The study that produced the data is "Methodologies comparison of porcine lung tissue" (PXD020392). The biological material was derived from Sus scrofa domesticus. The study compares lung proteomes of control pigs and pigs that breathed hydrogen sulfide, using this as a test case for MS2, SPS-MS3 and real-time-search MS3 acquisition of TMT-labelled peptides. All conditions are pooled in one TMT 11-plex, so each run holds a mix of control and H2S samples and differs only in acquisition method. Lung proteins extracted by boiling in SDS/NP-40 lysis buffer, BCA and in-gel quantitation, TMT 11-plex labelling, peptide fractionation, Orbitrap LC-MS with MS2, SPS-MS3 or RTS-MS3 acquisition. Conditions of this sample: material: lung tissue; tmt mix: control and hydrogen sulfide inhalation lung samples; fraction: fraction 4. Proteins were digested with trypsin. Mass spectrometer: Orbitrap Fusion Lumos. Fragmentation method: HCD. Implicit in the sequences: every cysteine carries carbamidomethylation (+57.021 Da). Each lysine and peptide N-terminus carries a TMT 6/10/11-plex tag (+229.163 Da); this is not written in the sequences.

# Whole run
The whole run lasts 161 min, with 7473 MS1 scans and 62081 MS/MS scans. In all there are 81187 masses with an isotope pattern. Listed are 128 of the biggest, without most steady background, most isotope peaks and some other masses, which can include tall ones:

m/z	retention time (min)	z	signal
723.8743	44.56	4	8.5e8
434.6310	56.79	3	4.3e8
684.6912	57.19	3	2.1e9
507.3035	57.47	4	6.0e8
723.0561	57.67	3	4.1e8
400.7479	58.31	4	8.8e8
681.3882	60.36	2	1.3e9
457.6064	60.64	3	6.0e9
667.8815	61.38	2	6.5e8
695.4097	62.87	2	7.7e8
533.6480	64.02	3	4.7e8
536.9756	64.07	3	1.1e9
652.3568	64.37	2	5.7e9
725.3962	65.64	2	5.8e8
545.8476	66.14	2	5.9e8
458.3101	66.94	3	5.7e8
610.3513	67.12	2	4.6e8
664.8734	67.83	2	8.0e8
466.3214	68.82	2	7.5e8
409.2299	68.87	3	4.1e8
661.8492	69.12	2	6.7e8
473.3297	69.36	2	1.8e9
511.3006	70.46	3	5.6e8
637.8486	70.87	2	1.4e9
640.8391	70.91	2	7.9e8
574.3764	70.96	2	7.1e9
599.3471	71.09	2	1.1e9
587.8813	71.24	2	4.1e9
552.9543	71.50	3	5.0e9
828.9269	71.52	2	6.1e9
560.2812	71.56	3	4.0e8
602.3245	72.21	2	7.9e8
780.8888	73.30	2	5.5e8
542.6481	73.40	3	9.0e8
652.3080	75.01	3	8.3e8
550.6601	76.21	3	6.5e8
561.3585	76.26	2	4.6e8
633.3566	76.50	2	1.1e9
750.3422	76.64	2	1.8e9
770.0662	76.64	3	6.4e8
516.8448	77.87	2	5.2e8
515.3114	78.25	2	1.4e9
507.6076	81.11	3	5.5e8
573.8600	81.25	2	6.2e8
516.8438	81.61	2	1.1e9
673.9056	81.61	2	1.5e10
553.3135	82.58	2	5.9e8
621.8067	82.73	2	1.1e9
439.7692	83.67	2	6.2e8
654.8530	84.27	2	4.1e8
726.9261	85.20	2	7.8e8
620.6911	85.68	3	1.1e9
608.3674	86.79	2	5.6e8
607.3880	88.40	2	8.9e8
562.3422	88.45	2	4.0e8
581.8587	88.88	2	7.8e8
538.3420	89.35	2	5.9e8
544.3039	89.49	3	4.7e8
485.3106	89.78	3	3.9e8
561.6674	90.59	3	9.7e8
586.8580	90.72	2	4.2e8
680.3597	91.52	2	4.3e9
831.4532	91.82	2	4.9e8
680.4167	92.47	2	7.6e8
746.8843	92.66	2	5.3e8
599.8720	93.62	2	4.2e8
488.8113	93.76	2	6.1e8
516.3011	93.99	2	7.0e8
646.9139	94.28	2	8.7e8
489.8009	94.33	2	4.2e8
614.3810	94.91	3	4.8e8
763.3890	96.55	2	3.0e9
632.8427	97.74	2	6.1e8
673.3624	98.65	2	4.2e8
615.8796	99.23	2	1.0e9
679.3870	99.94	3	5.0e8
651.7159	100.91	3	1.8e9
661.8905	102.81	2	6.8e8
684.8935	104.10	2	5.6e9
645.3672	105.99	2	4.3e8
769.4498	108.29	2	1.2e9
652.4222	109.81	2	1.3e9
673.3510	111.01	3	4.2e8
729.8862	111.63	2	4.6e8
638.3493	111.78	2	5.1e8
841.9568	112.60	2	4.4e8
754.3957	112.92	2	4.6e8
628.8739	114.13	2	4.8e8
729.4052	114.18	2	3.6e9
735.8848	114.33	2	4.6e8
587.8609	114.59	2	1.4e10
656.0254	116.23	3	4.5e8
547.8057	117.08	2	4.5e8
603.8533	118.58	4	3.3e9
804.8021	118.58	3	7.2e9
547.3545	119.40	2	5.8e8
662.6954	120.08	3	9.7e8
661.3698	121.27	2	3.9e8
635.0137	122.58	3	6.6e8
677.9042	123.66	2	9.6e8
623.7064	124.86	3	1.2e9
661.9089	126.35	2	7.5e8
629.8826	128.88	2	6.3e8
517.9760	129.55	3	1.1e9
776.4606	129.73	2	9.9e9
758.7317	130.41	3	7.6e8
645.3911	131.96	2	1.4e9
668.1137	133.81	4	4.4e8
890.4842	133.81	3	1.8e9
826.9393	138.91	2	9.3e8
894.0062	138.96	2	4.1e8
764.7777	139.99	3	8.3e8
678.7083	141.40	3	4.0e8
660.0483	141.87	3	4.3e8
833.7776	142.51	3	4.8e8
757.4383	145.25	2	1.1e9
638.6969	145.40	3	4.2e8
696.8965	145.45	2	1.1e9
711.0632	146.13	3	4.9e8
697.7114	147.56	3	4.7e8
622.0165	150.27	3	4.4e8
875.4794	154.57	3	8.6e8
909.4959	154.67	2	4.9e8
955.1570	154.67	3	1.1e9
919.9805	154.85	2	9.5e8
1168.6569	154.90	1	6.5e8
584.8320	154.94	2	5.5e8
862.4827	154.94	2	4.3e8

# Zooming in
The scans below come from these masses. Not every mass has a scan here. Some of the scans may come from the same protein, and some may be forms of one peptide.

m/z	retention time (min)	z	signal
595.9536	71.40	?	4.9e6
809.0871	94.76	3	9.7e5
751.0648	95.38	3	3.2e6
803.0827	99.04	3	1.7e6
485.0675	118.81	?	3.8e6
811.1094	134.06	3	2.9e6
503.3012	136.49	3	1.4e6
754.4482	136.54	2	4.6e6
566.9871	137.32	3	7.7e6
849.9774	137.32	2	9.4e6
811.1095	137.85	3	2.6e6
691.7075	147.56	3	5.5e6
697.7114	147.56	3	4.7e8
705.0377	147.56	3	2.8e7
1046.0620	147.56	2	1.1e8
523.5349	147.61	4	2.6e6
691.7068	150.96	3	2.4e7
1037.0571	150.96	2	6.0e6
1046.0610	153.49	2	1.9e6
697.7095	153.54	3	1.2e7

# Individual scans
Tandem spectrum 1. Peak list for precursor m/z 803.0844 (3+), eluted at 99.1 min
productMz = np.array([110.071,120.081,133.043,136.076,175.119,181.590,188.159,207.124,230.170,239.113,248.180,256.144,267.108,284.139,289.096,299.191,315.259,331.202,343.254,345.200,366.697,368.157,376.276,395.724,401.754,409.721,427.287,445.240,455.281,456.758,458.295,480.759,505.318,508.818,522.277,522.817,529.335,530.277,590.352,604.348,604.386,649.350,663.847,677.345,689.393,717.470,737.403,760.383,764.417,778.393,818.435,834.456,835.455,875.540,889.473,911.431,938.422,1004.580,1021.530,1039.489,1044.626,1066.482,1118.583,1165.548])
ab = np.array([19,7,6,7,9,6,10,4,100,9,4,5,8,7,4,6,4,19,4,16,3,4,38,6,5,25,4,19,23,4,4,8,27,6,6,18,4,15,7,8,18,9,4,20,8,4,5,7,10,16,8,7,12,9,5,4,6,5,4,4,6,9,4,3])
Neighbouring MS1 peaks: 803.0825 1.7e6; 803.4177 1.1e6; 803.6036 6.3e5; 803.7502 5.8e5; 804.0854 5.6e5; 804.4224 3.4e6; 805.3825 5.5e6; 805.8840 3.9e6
Peak annotations:
* 376.276 = y1
* 505.318 = y2
* 604.386 = y3
* 717.470 = y4
* 875.540 = y6
* 1004.580 = y7
* 299.191 = b1
* 530.277 = b4
* 677.345 = b5
* 778.393 = b6
* 938.422 = b7
* 1066.482 = b8
* 1165.548 = b9
* 760.383 = b6-H2O
* 649.350 = a5
* 368.157 = internal-THE
* 110.071 = immonium H
* 120.081 = immonium F
* 133.043 = immonium C(cam)
* 230.170 = tag ion
Leading candidate: S(-h2o)SSGFTCQVTHEGTIVEK (60%) or SS(-h2o)SGFTCQVTHEGTIVEK (15%) or SSS(-h2o)GFTCQVTHEGTIVEK (15%)
The doubt is over which residue is modified.
Protein: Ig lambda chain C region (P01846)

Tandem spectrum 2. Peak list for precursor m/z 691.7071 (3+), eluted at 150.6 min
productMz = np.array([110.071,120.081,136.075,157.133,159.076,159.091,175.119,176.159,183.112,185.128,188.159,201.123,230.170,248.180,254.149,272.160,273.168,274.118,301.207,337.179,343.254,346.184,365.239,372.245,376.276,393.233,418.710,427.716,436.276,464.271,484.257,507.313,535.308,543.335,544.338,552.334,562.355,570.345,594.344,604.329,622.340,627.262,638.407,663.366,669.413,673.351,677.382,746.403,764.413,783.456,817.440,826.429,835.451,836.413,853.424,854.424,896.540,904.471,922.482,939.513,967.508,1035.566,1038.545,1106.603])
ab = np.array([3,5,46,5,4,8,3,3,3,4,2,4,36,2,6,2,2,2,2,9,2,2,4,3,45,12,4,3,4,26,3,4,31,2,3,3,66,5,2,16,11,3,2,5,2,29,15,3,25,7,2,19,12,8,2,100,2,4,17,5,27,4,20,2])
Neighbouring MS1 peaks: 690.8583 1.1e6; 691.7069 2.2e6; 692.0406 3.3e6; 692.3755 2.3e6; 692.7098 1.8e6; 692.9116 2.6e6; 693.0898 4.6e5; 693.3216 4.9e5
Peak annotations:
* 376.276 = y1
* 562.355 = y2
* 677.382 = y3
* 764.413 = y4
* 835.451 = y5
* 922.482 = y6
* 1035.566 = y7
* 1106.603 = y8
* 393.233 = b1
* 464.271 = b2
* 535.308 = b3
* 622.340 = b4
* 854.424 = b6
* 967.508 = b7
* 1038.545 = b8
* 273.168 = y2-NH3 2+
* 746.403 = y4-H2O
* 817.440 = y5-H2O
* 904.471 = y6-H2O
* 604.329 = b4-H2O
* 673.351 = b5-H2O
* 836.413 = b6-H2O
* 365.239 = a1
* 436.276 = a2
* 507.313 = a3
* 594.344 = a4
* 826.429 = a6
* 939.513 = a7
* 157.133 = internal-LA-CO
* 159.076 = internal-AS
* 183.112 = internal-LS-H2O
* 185.128 = internal-LA
* 201.123 = internal-LS
* 254.149 = internal-ALS-H2O
* 272.160 = internal-ALS
* 136.075 = immonium Y
* 159.091 = immonium W
* 230.170 = tag ion
Leading candidate: YAASS(-h2o)YLALSASDWK (85%) or YAAS(-h2o)SYLALSASDWK (5%)
The doubt is over which residue is modified.
Protein: Ig lambda chain C region (P01846)

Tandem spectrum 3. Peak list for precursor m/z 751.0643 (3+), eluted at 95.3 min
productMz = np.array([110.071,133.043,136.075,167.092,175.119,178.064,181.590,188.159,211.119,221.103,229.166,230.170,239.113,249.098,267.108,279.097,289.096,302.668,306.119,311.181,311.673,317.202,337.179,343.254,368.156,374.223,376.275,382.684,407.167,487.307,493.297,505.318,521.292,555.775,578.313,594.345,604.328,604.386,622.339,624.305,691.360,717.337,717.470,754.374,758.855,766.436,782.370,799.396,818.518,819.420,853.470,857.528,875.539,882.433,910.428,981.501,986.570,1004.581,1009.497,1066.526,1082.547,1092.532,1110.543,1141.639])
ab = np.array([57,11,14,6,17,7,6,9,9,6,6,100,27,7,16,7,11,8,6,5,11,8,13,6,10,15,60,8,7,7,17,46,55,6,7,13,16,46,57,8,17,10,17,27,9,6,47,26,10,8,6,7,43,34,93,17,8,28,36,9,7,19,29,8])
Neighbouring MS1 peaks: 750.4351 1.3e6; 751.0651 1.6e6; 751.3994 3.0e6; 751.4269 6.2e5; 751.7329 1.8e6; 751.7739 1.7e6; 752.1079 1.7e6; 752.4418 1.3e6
Peak annotations:
* 376.275 = y1
* 505.318 = y2
* 604.386 = y3
* 717.470 = y4
* 818.518 = y5
* 875.539 = y6
* 1004.581 = y7
* 1141.639 = y8
* 317.202 = b1
* 374.223 = b2
* 521.292 = b3
* 622.339 = b4
* 782.370 = b5
* 910.428 = b6
* 1009.497 = b7
* 1110.543 = b8
* 624.305 = b9 2+
* 717.337 = b11 2+
* 487.307 = y2-H2O
* 857.528 = y6-H2O
* 986.570 = y7-H2O
* 604.328 = b4-H2O
* 1092.532 = b8-H2O
* 758.855 = b12-H2O 2+
* 493.297 = a3
* 594.345 = a4
* 754.374 = a5
* 882.433 = a6
* 981.501 = a7
* 1082.547 = a8
* 211.119 = internal-TH-CO
* 221.103 = internal-TH-H2O
* 239.113 = internal-TH
* 249.098 = internal-HE-H2O
* 267.108 = internal-HE
* 289.096 = internal-CQ
* 368.156 = internal-THE
* 110.071 = immonium H
* 133.043 = immonium C(cam)
* 230.170 = tag ion
Leading candidate: SGFTCQVTHEGTIVEK (99%)
Protein: Ig lambda chain C region (P01846)

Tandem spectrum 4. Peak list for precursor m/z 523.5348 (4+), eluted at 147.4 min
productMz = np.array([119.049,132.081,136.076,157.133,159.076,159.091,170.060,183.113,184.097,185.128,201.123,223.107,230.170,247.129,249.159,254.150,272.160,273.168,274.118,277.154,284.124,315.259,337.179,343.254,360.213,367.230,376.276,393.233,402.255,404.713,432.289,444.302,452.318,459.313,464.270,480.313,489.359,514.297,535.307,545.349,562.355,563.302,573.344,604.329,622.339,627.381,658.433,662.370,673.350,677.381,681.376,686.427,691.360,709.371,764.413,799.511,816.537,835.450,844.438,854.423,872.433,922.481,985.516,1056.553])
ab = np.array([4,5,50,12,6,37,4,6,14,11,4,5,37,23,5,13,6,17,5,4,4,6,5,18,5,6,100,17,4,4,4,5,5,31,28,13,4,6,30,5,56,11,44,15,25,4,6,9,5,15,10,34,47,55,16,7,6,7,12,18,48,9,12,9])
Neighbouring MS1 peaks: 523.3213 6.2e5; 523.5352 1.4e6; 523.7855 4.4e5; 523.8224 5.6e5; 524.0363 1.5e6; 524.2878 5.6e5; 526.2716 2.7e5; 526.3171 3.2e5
Against scan 2, the neutral mass is about 18.01 Da heavier. Shared peaks include scan 2's b3, b4, y1, y2, y3, y4, y5 and y6. Shifted by that mass: that scan's b6 to 872.433, b7 to 985.516, b8 to 1056.553.
Peak annotations:
* 376.276 = y1
* 562.355 = y2
* 677.381 = y3
* 764.413 = y4
* 835.450 = y5
* 922.481 = y6
* 393.233 = b1
* 464.270 = b2
* 535.307 = b3
* 622.339 = b4
* 709.371 = b5
* 872.433 = b6
* 985.516 = b7
* 1056.553 = b8
* 273.168 = y2-NH3 2+
* 604.329 = b4-H2O
* 691.360 = b5-H2O
* 854.423 = b6-H2O
* 681.376 = a5
* 844.438 = a6
* 157.133 = internal-LA-CO
* 159.076 = internal-AS
* 183.113 = internal-LS-H2O
* 185.128 = internal-LA
* 201.123 = internal-LS
* 249.159 = internal-YL-CO
* 254.150 = internal-ALS-H2O
* 272.160 = internal-ALS
* 277.154 = internal-YL
* 136.076 = immonium Y
* 159.091 = immonium W
* 230.170 = tag ion
Leading candidate: YAASSYLALSASDWK (99%)
Protein: Ig lambda chain C region (P01846)

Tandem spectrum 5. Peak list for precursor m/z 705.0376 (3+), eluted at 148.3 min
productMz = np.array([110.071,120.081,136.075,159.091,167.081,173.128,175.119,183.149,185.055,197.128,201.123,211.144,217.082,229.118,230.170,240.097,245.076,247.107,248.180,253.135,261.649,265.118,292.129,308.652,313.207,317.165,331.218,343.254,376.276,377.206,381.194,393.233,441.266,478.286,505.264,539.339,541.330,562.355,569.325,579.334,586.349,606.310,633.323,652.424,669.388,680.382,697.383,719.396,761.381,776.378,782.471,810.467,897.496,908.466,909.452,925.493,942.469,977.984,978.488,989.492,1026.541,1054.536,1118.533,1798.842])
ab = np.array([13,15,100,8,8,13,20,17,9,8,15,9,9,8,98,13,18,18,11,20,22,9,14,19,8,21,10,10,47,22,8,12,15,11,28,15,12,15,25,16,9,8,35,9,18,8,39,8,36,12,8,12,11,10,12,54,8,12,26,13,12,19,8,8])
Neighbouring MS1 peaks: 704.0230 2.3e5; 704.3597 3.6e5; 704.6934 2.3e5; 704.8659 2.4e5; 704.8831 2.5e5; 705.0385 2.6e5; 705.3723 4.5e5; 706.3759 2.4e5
Peak annotations: none
Leading candidate: not identified

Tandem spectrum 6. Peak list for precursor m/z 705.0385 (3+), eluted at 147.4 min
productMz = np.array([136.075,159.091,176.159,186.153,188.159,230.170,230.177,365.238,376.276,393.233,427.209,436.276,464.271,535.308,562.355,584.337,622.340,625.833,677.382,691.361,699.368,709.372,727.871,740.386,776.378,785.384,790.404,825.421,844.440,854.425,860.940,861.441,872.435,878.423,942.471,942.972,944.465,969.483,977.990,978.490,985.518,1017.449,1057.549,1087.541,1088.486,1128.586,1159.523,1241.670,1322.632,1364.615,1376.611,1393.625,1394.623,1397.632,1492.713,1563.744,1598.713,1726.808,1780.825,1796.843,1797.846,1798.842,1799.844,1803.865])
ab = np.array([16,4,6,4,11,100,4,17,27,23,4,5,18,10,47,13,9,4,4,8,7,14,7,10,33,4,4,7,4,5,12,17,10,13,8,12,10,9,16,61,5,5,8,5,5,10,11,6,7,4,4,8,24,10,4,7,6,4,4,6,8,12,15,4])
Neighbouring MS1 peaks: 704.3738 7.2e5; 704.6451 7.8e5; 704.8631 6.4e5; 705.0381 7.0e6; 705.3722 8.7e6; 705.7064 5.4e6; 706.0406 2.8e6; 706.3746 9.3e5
Against scan 4, the neutral mass is about 21.98 Da heavier. Shared peaks include scan 4's b2, b3, b4, b5, b6, b7, y1 and y2. Moved by the same mass: scan 4's y3 to 699.368, y6 to 944.465.
Peak annotations:
* 376.276 = y1
* 562.355 = y2
* 699.368 = y3
* 944.465 = y6
* 1057.549 = y7
* 1128.586 = y8
* 1241.670 = y9
* 825.421 = y13 2+
* 860.940 = y14 2+
* 393.233 = b1
* 464.271 = b2
* 535.308 = b3
* 622.340 = b4
* 709.372 = b5
* 872.435 = b6
* 985.518 = b7
* 691.361 = b5-H2O
* 854.425 = b6-H2O
* 365.238 = a1
* 436.276 = a2
* 844.440 = a6
* 136.075 = immonium Y
* 159.091 = immonium W
* 230.170 = tag ion
* 861.441 = y14 2+ 13C
Leading candidate: YAASSYLALSASDWK + a sodium ion in place of a proton (+21.982 Da) (site open) (90%)
Protein: Ig lambda chain C region (P01846)

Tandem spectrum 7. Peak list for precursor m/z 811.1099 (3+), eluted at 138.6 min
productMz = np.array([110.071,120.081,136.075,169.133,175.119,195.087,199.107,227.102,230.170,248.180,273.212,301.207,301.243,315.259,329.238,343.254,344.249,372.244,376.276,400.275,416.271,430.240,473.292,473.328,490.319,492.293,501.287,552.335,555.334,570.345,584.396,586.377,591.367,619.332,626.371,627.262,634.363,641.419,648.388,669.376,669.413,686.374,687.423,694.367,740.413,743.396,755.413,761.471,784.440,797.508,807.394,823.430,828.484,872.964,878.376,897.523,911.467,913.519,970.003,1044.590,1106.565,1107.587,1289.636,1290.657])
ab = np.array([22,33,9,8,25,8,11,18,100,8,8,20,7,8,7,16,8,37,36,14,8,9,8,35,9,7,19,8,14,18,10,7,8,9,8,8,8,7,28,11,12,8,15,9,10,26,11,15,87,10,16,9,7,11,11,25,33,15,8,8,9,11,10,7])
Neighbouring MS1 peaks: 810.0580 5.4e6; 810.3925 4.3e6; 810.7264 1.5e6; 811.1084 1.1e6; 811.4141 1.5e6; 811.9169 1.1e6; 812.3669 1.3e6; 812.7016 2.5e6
Peak annotations:
* 376.276 = y1
* 490.319 = y2
* 591.367 = y3
* 648.388 = y4
* 761.471 = y5
* 694.367 = y11 2+
* 301.207 = b1
* 372.244 = b2
* 570.345 = b4
* 669.413 = b5
* 784.440 = b6
* 897.523 = b7
* 1044.590 = b8
* 473.292 = y2-NH3
* 552.335 = b4-H2O
* 273.212 = a1
* 344.249 = a2
* 641.419 = a5
* 627.262 = internal-PPSSEE
* 120.081 = immonium F
* 230.170 = tag ion
Leading candidate: AAPTVN(deam)LFPPSSEELGTNK (99%)
Protein: Ig lambda chain C region (P01846)

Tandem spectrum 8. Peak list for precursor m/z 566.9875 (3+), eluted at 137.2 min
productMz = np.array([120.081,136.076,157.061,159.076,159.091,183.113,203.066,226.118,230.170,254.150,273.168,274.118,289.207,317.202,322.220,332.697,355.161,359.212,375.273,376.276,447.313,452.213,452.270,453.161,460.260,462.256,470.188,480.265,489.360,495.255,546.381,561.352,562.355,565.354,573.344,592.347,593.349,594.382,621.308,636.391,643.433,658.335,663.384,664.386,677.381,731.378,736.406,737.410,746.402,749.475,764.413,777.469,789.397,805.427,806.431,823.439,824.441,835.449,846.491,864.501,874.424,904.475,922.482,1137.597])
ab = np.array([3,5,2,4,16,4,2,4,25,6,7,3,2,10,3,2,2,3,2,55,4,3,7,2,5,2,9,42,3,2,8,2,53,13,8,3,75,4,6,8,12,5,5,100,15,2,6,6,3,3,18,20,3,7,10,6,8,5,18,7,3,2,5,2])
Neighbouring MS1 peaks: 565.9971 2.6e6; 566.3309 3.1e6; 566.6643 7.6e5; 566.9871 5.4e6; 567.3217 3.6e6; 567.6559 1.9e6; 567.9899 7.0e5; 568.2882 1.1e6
Against scan 4, the neutral mass is about 392.17 Da lighter. Recurring here: that scan's y1, y2, y3, y4, y5 and y6. Moved by the same mass: that scan's b5 to 317.202 (b1 here), b6 to 480.265 (b2 here), b7 to 593.349 (b3 here), b8 to 664.386 (b4 here).
Peak annotations:
* 376.276 = y1
* 562.355 = y2
* 677.381 = y3
* 764.413 = y4
* 835.449 = y5
* 922.482 = y6
* 317.202 = b1
* 480.265 = b2
* 593.349 = b3
* 664.386 = b4
* 777.469 = b5
* 864.501 = b6
* 1137.597 = b9
* 273.168 = y2-NH3 2+
* 746.402 = y4-H2O
* 904.475 = y6-H2O
* 462.256 = b2-H2O
* 846.491 = b6-H2O
* 289.207 = a1
* 452.270 = a2
* 565.354 = a3
* 636.391 = a4
* 749.475 = a5
* 159.076 = internal-SA
* 203.066 = internal-SD
* 136.076 = immonium Y
* 159.091 = immonium W
* 230.170 = tag ion
Leading candidate: SYLALSASDWK (99%)
Protein: Ig lambda chain C region (P01846)

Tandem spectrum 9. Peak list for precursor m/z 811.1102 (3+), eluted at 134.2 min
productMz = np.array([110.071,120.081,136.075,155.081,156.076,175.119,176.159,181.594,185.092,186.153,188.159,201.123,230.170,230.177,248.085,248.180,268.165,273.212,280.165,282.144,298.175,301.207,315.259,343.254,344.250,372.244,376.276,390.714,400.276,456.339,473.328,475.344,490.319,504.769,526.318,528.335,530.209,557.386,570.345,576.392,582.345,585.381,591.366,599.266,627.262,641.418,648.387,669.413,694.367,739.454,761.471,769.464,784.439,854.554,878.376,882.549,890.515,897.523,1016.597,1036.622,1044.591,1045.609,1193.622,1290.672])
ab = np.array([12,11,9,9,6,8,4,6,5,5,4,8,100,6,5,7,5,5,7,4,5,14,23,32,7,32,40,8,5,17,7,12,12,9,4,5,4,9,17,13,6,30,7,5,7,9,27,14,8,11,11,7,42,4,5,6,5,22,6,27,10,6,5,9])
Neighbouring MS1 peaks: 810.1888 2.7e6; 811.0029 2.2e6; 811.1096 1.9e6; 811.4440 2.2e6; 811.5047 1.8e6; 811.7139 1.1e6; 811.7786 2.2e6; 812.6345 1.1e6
The same precursor as scan 7, but 4 min earlier. Recurring here: that scan's b7, b8, y1, y2, y3, y4, y5 and y11 2+.
Peak annotations:
* 376.276 = y1
* 490.319 = y2
* 591.366 = y3
* 648.387 = y4
* 761.471 = y5
* 890.515 = y6
* 1193.622 = y9
* 1290.672 = y10
* 694.367 = y11 2+
* 301.207 = b1
* 372.244 = b2
* 570.345 = b4
* 669.413 = b5
* 784.439 = b6
* 897.523 = b7
* 1044.591 = b8
* 273.212 = a1
* 344.250 = a2
* 641.418 = a5
* 1016.597 = a8
* 280.165 = internal-PTV-H2O
* 282.144 = internal-PPS
* 298.175 = internal-PTV
* 530.209 = internal-PSSEE
* 627.262 = internal-PPSSEE
* 120.081 = immonium F
* 230.170 = tag ion
Leading candidate: AAPTVN(deam)LFPPSSEELGTNK (99%)
Protein: Ig lambda chain C region (P01846)

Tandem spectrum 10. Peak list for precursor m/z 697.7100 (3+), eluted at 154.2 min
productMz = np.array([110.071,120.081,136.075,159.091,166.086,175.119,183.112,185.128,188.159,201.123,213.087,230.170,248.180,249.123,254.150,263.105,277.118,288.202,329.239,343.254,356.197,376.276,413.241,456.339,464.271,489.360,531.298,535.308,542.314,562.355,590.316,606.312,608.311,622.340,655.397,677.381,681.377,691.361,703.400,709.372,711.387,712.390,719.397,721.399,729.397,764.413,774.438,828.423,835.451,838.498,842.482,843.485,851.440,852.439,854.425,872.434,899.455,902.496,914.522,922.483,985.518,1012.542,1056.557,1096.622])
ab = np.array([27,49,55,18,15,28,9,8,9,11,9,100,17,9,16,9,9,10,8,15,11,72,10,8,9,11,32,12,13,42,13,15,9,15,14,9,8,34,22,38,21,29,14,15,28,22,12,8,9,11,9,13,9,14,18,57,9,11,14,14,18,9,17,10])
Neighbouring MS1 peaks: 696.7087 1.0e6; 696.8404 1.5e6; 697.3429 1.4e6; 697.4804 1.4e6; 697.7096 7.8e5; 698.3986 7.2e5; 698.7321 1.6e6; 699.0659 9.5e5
The same neutral mass as scan 4, at another charge, but 7 min later. The peaks in common include scan 4's b7, b8, y1, y2, y3, y4, y5 and y6.
Peak annotations:
* 376.276 = y1
* 562.355 = y2
* 677.381 = y3
* 764.413 = y4
* 835.451 = y5
* 922.483 = y6
* 464.271 = b2
* 535.308 = b3
* 622.340 = b4
* 709.372 = b5
* 872.434 = b6
* 985.518 = b7
* 1056.557 = b8
* 691.361 = b5-H2O
* 854.425 = b6-H2O
* 681.377 = a5
* 136.075 = immonium Y
* 159.091 = immonium W
* 230.170 = tag ion
Leading candidate: YAASSYLALSASDWK (99%)
Protein: Ig lambda chain C region (P01846)

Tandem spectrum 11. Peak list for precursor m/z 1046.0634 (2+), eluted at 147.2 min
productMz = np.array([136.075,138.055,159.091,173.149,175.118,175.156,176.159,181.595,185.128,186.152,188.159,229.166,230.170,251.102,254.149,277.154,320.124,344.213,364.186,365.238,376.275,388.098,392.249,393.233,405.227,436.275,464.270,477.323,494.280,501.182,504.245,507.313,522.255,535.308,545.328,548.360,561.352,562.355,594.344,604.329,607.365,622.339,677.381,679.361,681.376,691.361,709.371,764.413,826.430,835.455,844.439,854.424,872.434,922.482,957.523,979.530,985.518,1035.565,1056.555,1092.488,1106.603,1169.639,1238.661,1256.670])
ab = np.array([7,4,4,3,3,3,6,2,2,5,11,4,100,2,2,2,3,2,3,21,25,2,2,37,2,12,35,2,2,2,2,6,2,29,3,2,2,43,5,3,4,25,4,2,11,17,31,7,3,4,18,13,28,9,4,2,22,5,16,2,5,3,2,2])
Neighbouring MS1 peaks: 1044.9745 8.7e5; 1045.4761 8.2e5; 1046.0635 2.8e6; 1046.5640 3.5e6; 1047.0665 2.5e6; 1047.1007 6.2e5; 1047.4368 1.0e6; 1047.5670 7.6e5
Same neutral mass as scan 4, at another charge and at about the same time. The peaks in common include that scan's b7, b8, y1, y2, y3, y4, y5 and y6.
Peak annotations:
* 376.275 = y1
* 562.355 = y2
* 677.381 = y3
* 764.413 = y4
* 835.455 = y5
* 922.482 = y6
* 1035.565 = y7
* 1106.603 = y8
* 393.233 = b1
* 464.270 = b2
* 535.308 = b3
* 622.339 = b4
* 709.371 = b5
* 872.434 = b6
* 985.518 = b7
* 1056.555 = b8
* 1169.639 = b9
* 1256.670 = b10
* 545.328 = y2-NH3
* 604.329 = b4-H2O
* 691.361 = b5-H2O
* 854.424 = b6-H2O
* 1238.661 = b10-H2O
* 365.238 = a1
* 436.275 = a2
* 507.313 = a3
* 594.344 = a4
* 681.376 = a5
* 844.439 = a6
* 957.523 = a7
* 185.128 = internal-LA
* 251.102 = internal-SY
* 277.154 = internal-YL
* 364.186 = internal-SYL
* 136.075 = immonium Y
* 159.091 = immonium W
* 230.170 = tag ion
Leading candidate: YAASSYLALSASDWK (99%)
Protein: Ig lambda chain C region (P01846)

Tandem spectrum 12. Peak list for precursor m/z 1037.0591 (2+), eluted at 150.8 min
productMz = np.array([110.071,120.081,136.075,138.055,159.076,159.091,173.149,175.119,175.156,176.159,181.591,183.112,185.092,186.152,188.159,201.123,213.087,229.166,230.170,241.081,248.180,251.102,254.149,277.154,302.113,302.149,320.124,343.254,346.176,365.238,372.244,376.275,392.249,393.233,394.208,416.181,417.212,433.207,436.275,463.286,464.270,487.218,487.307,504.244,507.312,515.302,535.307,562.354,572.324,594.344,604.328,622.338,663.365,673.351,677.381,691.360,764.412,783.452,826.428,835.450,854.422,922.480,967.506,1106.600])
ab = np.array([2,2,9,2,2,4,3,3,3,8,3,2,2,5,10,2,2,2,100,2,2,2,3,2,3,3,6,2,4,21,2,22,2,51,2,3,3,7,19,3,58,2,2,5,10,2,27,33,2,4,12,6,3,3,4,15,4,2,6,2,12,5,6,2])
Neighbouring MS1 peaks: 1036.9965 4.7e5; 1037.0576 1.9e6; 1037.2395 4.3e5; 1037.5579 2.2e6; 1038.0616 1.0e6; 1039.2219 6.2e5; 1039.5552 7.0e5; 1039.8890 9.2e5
Same neutral mass as scan 2, in a different charge state and at about the same time. Recurring here: that scan's b7, y1, y2, y3, y4, y5, y6 and y8.
Peak annotations:
* 376.275 = y1
* 562.354 = y2
* 677.381 = y3
* 764.412 = y4
* 835.450 = y5
* 922.480 = y6
* 1106.600 = y8
* 393.233 = b1
* 464.270 = b2
* 535.307 = b3
* 622.338 = b4
* 691.360 = b5
* 854.422 = b6
* 967.506 = b7
* 604.328 = b4-H2O
* 673.351 = b5-H2O
* 365.238 = a1
* 436.275 = a2
* 507.312 = a3
* 594.344 = a4
* 663.365 = a5
* 826.428 = a6
* 159.076 = internal-AS
* 183.112 = internal-LS-H2O
* 201.123 = internal-LS
* 277.154 = internal-YL
* 302.113 = internal-DW
* 320.124 = internal-SS(-h2o)Y
* 346.176 = internal-S(-h2o)YL
* 417.212 = internal-S(-h2o)YLA
* 433.207 = internal-SS(-h2o)YL
* 136.075 = immonium Y
* 159.091 = immonium W
* 230.170 = tag ion
Leading candidate: YAASS(-h2o)YLALSASDWK (80%) or YAAS(-h2o)SYLALSASDWK (10%)
The doubt is over which residue is modified.
Protein: Ig lambda chain C region (P01846)

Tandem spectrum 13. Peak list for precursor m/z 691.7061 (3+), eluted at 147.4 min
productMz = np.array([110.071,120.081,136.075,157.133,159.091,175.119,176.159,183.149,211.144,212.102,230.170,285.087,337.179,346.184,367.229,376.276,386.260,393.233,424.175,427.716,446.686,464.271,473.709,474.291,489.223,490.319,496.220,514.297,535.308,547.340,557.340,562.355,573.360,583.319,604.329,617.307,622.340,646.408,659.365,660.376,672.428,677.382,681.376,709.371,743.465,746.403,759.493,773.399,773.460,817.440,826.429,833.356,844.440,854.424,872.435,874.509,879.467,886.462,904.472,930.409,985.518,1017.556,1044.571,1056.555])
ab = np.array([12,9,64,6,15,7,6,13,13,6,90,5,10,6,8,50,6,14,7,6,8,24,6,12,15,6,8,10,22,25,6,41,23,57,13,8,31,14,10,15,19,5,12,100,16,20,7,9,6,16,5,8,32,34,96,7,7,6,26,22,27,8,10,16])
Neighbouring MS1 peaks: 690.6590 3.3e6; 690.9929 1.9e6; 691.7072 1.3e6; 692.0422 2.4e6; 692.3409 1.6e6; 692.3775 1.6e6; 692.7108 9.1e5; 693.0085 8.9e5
Same precursor as scan 2, but 3 min earlier. A modification may sit on another residue here, which would move the fragments between the two sites. The peaks in common include that scan's b1, b2, b3, b4, y1, y2 and y3.
Peak annotations:
* 376.276 = y1
* 562.355 = y2
* 677.382 = y3
* 746.403 = y4
* 817.440 = y5
* 904.472 = y6
* 1017.556 = y7
* 393.233 = b1
* 464.271 = b2
* 535.308 = b3
* 622.340 = b4
* 709.371 = b5
* 872.435 = b6
* 985.518 = b7
* 1056.555 = b8
* 659.365 = y3-H2O
* 886.462 = y6-H2O
* 604.329 = b4-H2O
* 854.424 = b6-H2O
* 681.376 = a5
* 844.440 = a6
* 136.075 = immonium Y
* 159.091 = immonium W
* 230.170 = tag ion
Leading candidate: YAASSYLALSAS(-h2o)DWK (80%) or YAASSYLALSASD(-h2o)WK (10%)
The doubt is over which residue is modified.
Protein: Ig lambda chain C region (P01846)

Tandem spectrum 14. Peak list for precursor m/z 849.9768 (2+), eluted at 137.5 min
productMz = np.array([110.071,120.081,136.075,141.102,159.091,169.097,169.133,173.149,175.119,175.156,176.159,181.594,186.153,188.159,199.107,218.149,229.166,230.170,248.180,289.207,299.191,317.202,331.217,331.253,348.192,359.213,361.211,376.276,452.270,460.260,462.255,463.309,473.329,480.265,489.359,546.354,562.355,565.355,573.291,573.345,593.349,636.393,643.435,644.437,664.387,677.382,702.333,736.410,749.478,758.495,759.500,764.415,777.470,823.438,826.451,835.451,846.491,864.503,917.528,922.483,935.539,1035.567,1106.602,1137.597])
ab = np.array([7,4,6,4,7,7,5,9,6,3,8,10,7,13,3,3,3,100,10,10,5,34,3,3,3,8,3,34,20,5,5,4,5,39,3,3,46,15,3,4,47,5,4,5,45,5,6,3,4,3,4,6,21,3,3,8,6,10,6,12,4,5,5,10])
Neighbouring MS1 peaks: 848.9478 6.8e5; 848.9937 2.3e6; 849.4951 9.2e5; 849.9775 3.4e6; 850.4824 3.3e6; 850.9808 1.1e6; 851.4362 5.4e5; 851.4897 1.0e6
The same neutral mass as scan 8, at another charge and at about the same time. Recurring here: scan 8's b6, b9, y1, y2, y3, y4, y5 and y6.
Peak annotations:
* 376.276 = y1
* 562.355 = y2
* 677.382 = y3
* 764.415 = y4
* 835.451 = y5
* 922.483 = y6
* 1035.567 = y7
* 1106.602 = y8
* 317.202 = b1
* 480.265 = b2
* 593.349 = b3
* 664.387 = b4
* 777.470 = b5
* 864.503 = b6
* 935.539 = b7
* 1137.597 = b9
* 462.255 = b2-H2O
* 846.491 = b6-H2O
* 917.528 = b7-H2O
* 289.207 = a1
* 452.270 = a2
* 565.355 = a3
* 636.393 = a4
* 749.478 = a5
* 348.192 = internal-YLA
* 136.075 = immonium Y
* 159.091 = immonium W
* 230.170 = tag ion
Leading candidate: SYLALSASDWK (99%)
Protein: Ig lambda chain C region (P01846)

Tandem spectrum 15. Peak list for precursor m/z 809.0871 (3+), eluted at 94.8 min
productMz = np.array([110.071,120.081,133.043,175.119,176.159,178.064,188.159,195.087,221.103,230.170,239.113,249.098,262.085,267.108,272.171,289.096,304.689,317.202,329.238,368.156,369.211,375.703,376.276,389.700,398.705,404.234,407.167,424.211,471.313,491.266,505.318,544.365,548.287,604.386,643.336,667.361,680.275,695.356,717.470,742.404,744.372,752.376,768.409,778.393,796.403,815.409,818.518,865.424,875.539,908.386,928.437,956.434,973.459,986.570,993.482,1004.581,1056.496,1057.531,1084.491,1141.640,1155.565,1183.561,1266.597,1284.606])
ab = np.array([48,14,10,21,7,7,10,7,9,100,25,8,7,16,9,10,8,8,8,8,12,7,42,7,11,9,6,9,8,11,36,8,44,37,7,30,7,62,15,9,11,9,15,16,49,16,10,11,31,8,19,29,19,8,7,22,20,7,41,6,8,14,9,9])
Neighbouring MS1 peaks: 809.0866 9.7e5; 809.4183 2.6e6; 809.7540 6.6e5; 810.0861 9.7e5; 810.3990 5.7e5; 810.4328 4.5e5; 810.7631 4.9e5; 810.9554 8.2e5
Relative to scan 3, the neutral mass is about 174.07 Da heavier. The peaks in common include scan 3's y1, y2, y3, y4, y5, y6, y7 and y8. Moved by the same mass: that scan's b2 to 548.287 (b4 here), b3 to 695.356 (b5 here), b4 to 796.403 (b6 here), b5 to 956.434 (b7 here), b6 to 1084.491 (b8 here).
Peak annotations:
* 376.276 = y1
* 505.318 = y2
* 604.386 = y3
* 717.470 = y4
* 818.518 = y5
* 875.539 = y6
* 1004.581 = y7
* 1141.640 = y8
* 317.202 = b1
* 404.234 = b2
* 491.266 = b3
* 548.287 = b4
* 695.356 = b5
* 796.403 = b6
* 956.434 = b7
* 1084.491 = b8
* 1183.561 = b9
* 1284.606 = b10
* 986.570 = y7-H2O
* 778.393 = b6-H2O
* 1266.597 = b10-H2O
* 667.361 = a5
* 768.409 = a6
* 928.437 = a7
* 1056.496 = a8
* 1155.565 = a9
* 221.103 = internal-TH-H2O
* 239.113 = internal-TH
* 249.098 = internal-HE-H2O
* 262.085 = internal-TC
* 267.108 = internal-HE
* 289.096 = internal-CQ
* 368.156 = internal-THE
* 110.071 = immonium H
* 120.081 = immonium F
* 133.043 = immonium C(cam)
* 230.170 = tag ion
Leading candidate: SSSGFTCQVTHEGTIVEK (99%)
Protein: Ig lambda chain C region (P01846)

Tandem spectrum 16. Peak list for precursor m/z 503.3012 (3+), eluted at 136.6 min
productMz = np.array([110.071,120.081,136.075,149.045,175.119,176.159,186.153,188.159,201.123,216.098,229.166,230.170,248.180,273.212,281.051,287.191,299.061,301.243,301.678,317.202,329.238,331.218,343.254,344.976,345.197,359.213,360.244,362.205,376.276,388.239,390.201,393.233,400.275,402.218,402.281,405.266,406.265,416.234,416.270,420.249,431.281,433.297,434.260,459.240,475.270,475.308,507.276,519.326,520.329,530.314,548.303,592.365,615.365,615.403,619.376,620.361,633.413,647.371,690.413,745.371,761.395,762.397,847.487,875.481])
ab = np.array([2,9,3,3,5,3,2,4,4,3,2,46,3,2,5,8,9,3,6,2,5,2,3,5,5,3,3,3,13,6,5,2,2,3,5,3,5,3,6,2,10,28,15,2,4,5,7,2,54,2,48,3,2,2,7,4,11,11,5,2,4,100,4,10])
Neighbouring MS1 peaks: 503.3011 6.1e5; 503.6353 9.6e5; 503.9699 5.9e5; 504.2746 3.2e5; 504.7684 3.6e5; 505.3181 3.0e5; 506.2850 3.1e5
Peak annotations:
* 376.276 = y1
* 433.297 = y2
* 520.329 = y3
* 633.413 = y4
* 287.191 = b1
* 434.260 = b2
* 548.303 = b3
* 647.371 = b4
* 762.397 = b5
* 875.481 = b6
* 416.270 = y2-NH3
* 615.403 = y4-H2O
* 745.371 = b5-NH3
* 406.265 = a2
* 619.376 = a4
* 847.487 = a6
* 201.123 = internal-LS
* 120.081 = immonium F
* 230.170 = tag ion
Leading candidate: GFNVDLLSGK (99%)
Protein: Galectin (LGALS8, A0A8D1WP54)

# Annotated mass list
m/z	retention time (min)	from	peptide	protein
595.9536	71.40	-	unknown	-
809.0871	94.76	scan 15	SSSGFTCQVTHEGTIVEK	Ig lambda chain C region (P01846)
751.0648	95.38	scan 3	SGFTCQVTHEGTIVEK	Ig lambda chain C region (P01846)
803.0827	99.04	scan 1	S(-h2o)SSGFTCQVTHEGTIVEK (site uncertain)	Ig lambda chain C region (P01846)
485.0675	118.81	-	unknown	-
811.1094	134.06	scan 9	AAPTVN(deam)LFPPSSEELGTNK	Ig lambda chain C region (P01846)
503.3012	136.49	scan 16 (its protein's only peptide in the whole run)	GFNVDLLSGK	LGALS8 (rests on one peptide)
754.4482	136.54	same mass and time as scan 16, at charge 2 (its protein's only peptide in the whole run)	GFNVDLLSGK	LGALS8 (rests on one peptide)
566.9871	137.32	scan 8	SYLALSASDWK	Ig lambda chain C region (P01846)
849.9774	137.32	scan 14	SYLALSASDWK	Ig lambda chain C region (P01846)
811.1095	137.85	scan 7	AAPTVN(deam)LFPPSSEELGTNK	Ig lambda chain C region (P01846)
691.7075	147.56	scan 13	YAASSYLALSAS(-h2o)DWK (site uncertain)	Ig lambda chain C region (P01846)
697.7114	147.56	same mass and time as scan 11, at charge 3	YAASSYLALSASDWK	Ig lambda chain C region (P01846)
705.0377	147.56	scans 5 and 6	YAASSYLALSASDWK + a sodium ion in place of a proton (+21.982 Da) (site open)	Ig lambda chain C region (P01846)
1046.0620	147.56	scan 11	YAASSYLALSASDWK	Ig lambda chain C region (P01846)
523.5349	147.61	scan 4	YAASSYLALSASDWK	Ig lambda chain C region (P01846)
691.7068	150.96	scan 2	YAASS(-h2o)YLALSASDWK (site uncertain)	Ig lambda chain C region (P01846)
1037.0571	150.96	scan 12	YAASS(-h2o)YLALSASDWK (site uncertain)	Ig lambda chain C region (P01846)
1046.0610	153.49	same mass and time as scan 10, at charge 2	YAASSYLALSASDWK	Ig lambda chain C region (P01846)
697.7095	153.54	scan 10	YAASSYLALSASDWK	Ig lambda chain C region (P01846)

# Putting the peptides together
- Scans 1, 2, 3, 4, 6, 7, 8, 9, 10, 11, 12, 13, 14 and 15: 5 peptides of Ig lambda chain C region (P01846). These scans cover residues 4-22 and 65-97 of its 105 residues.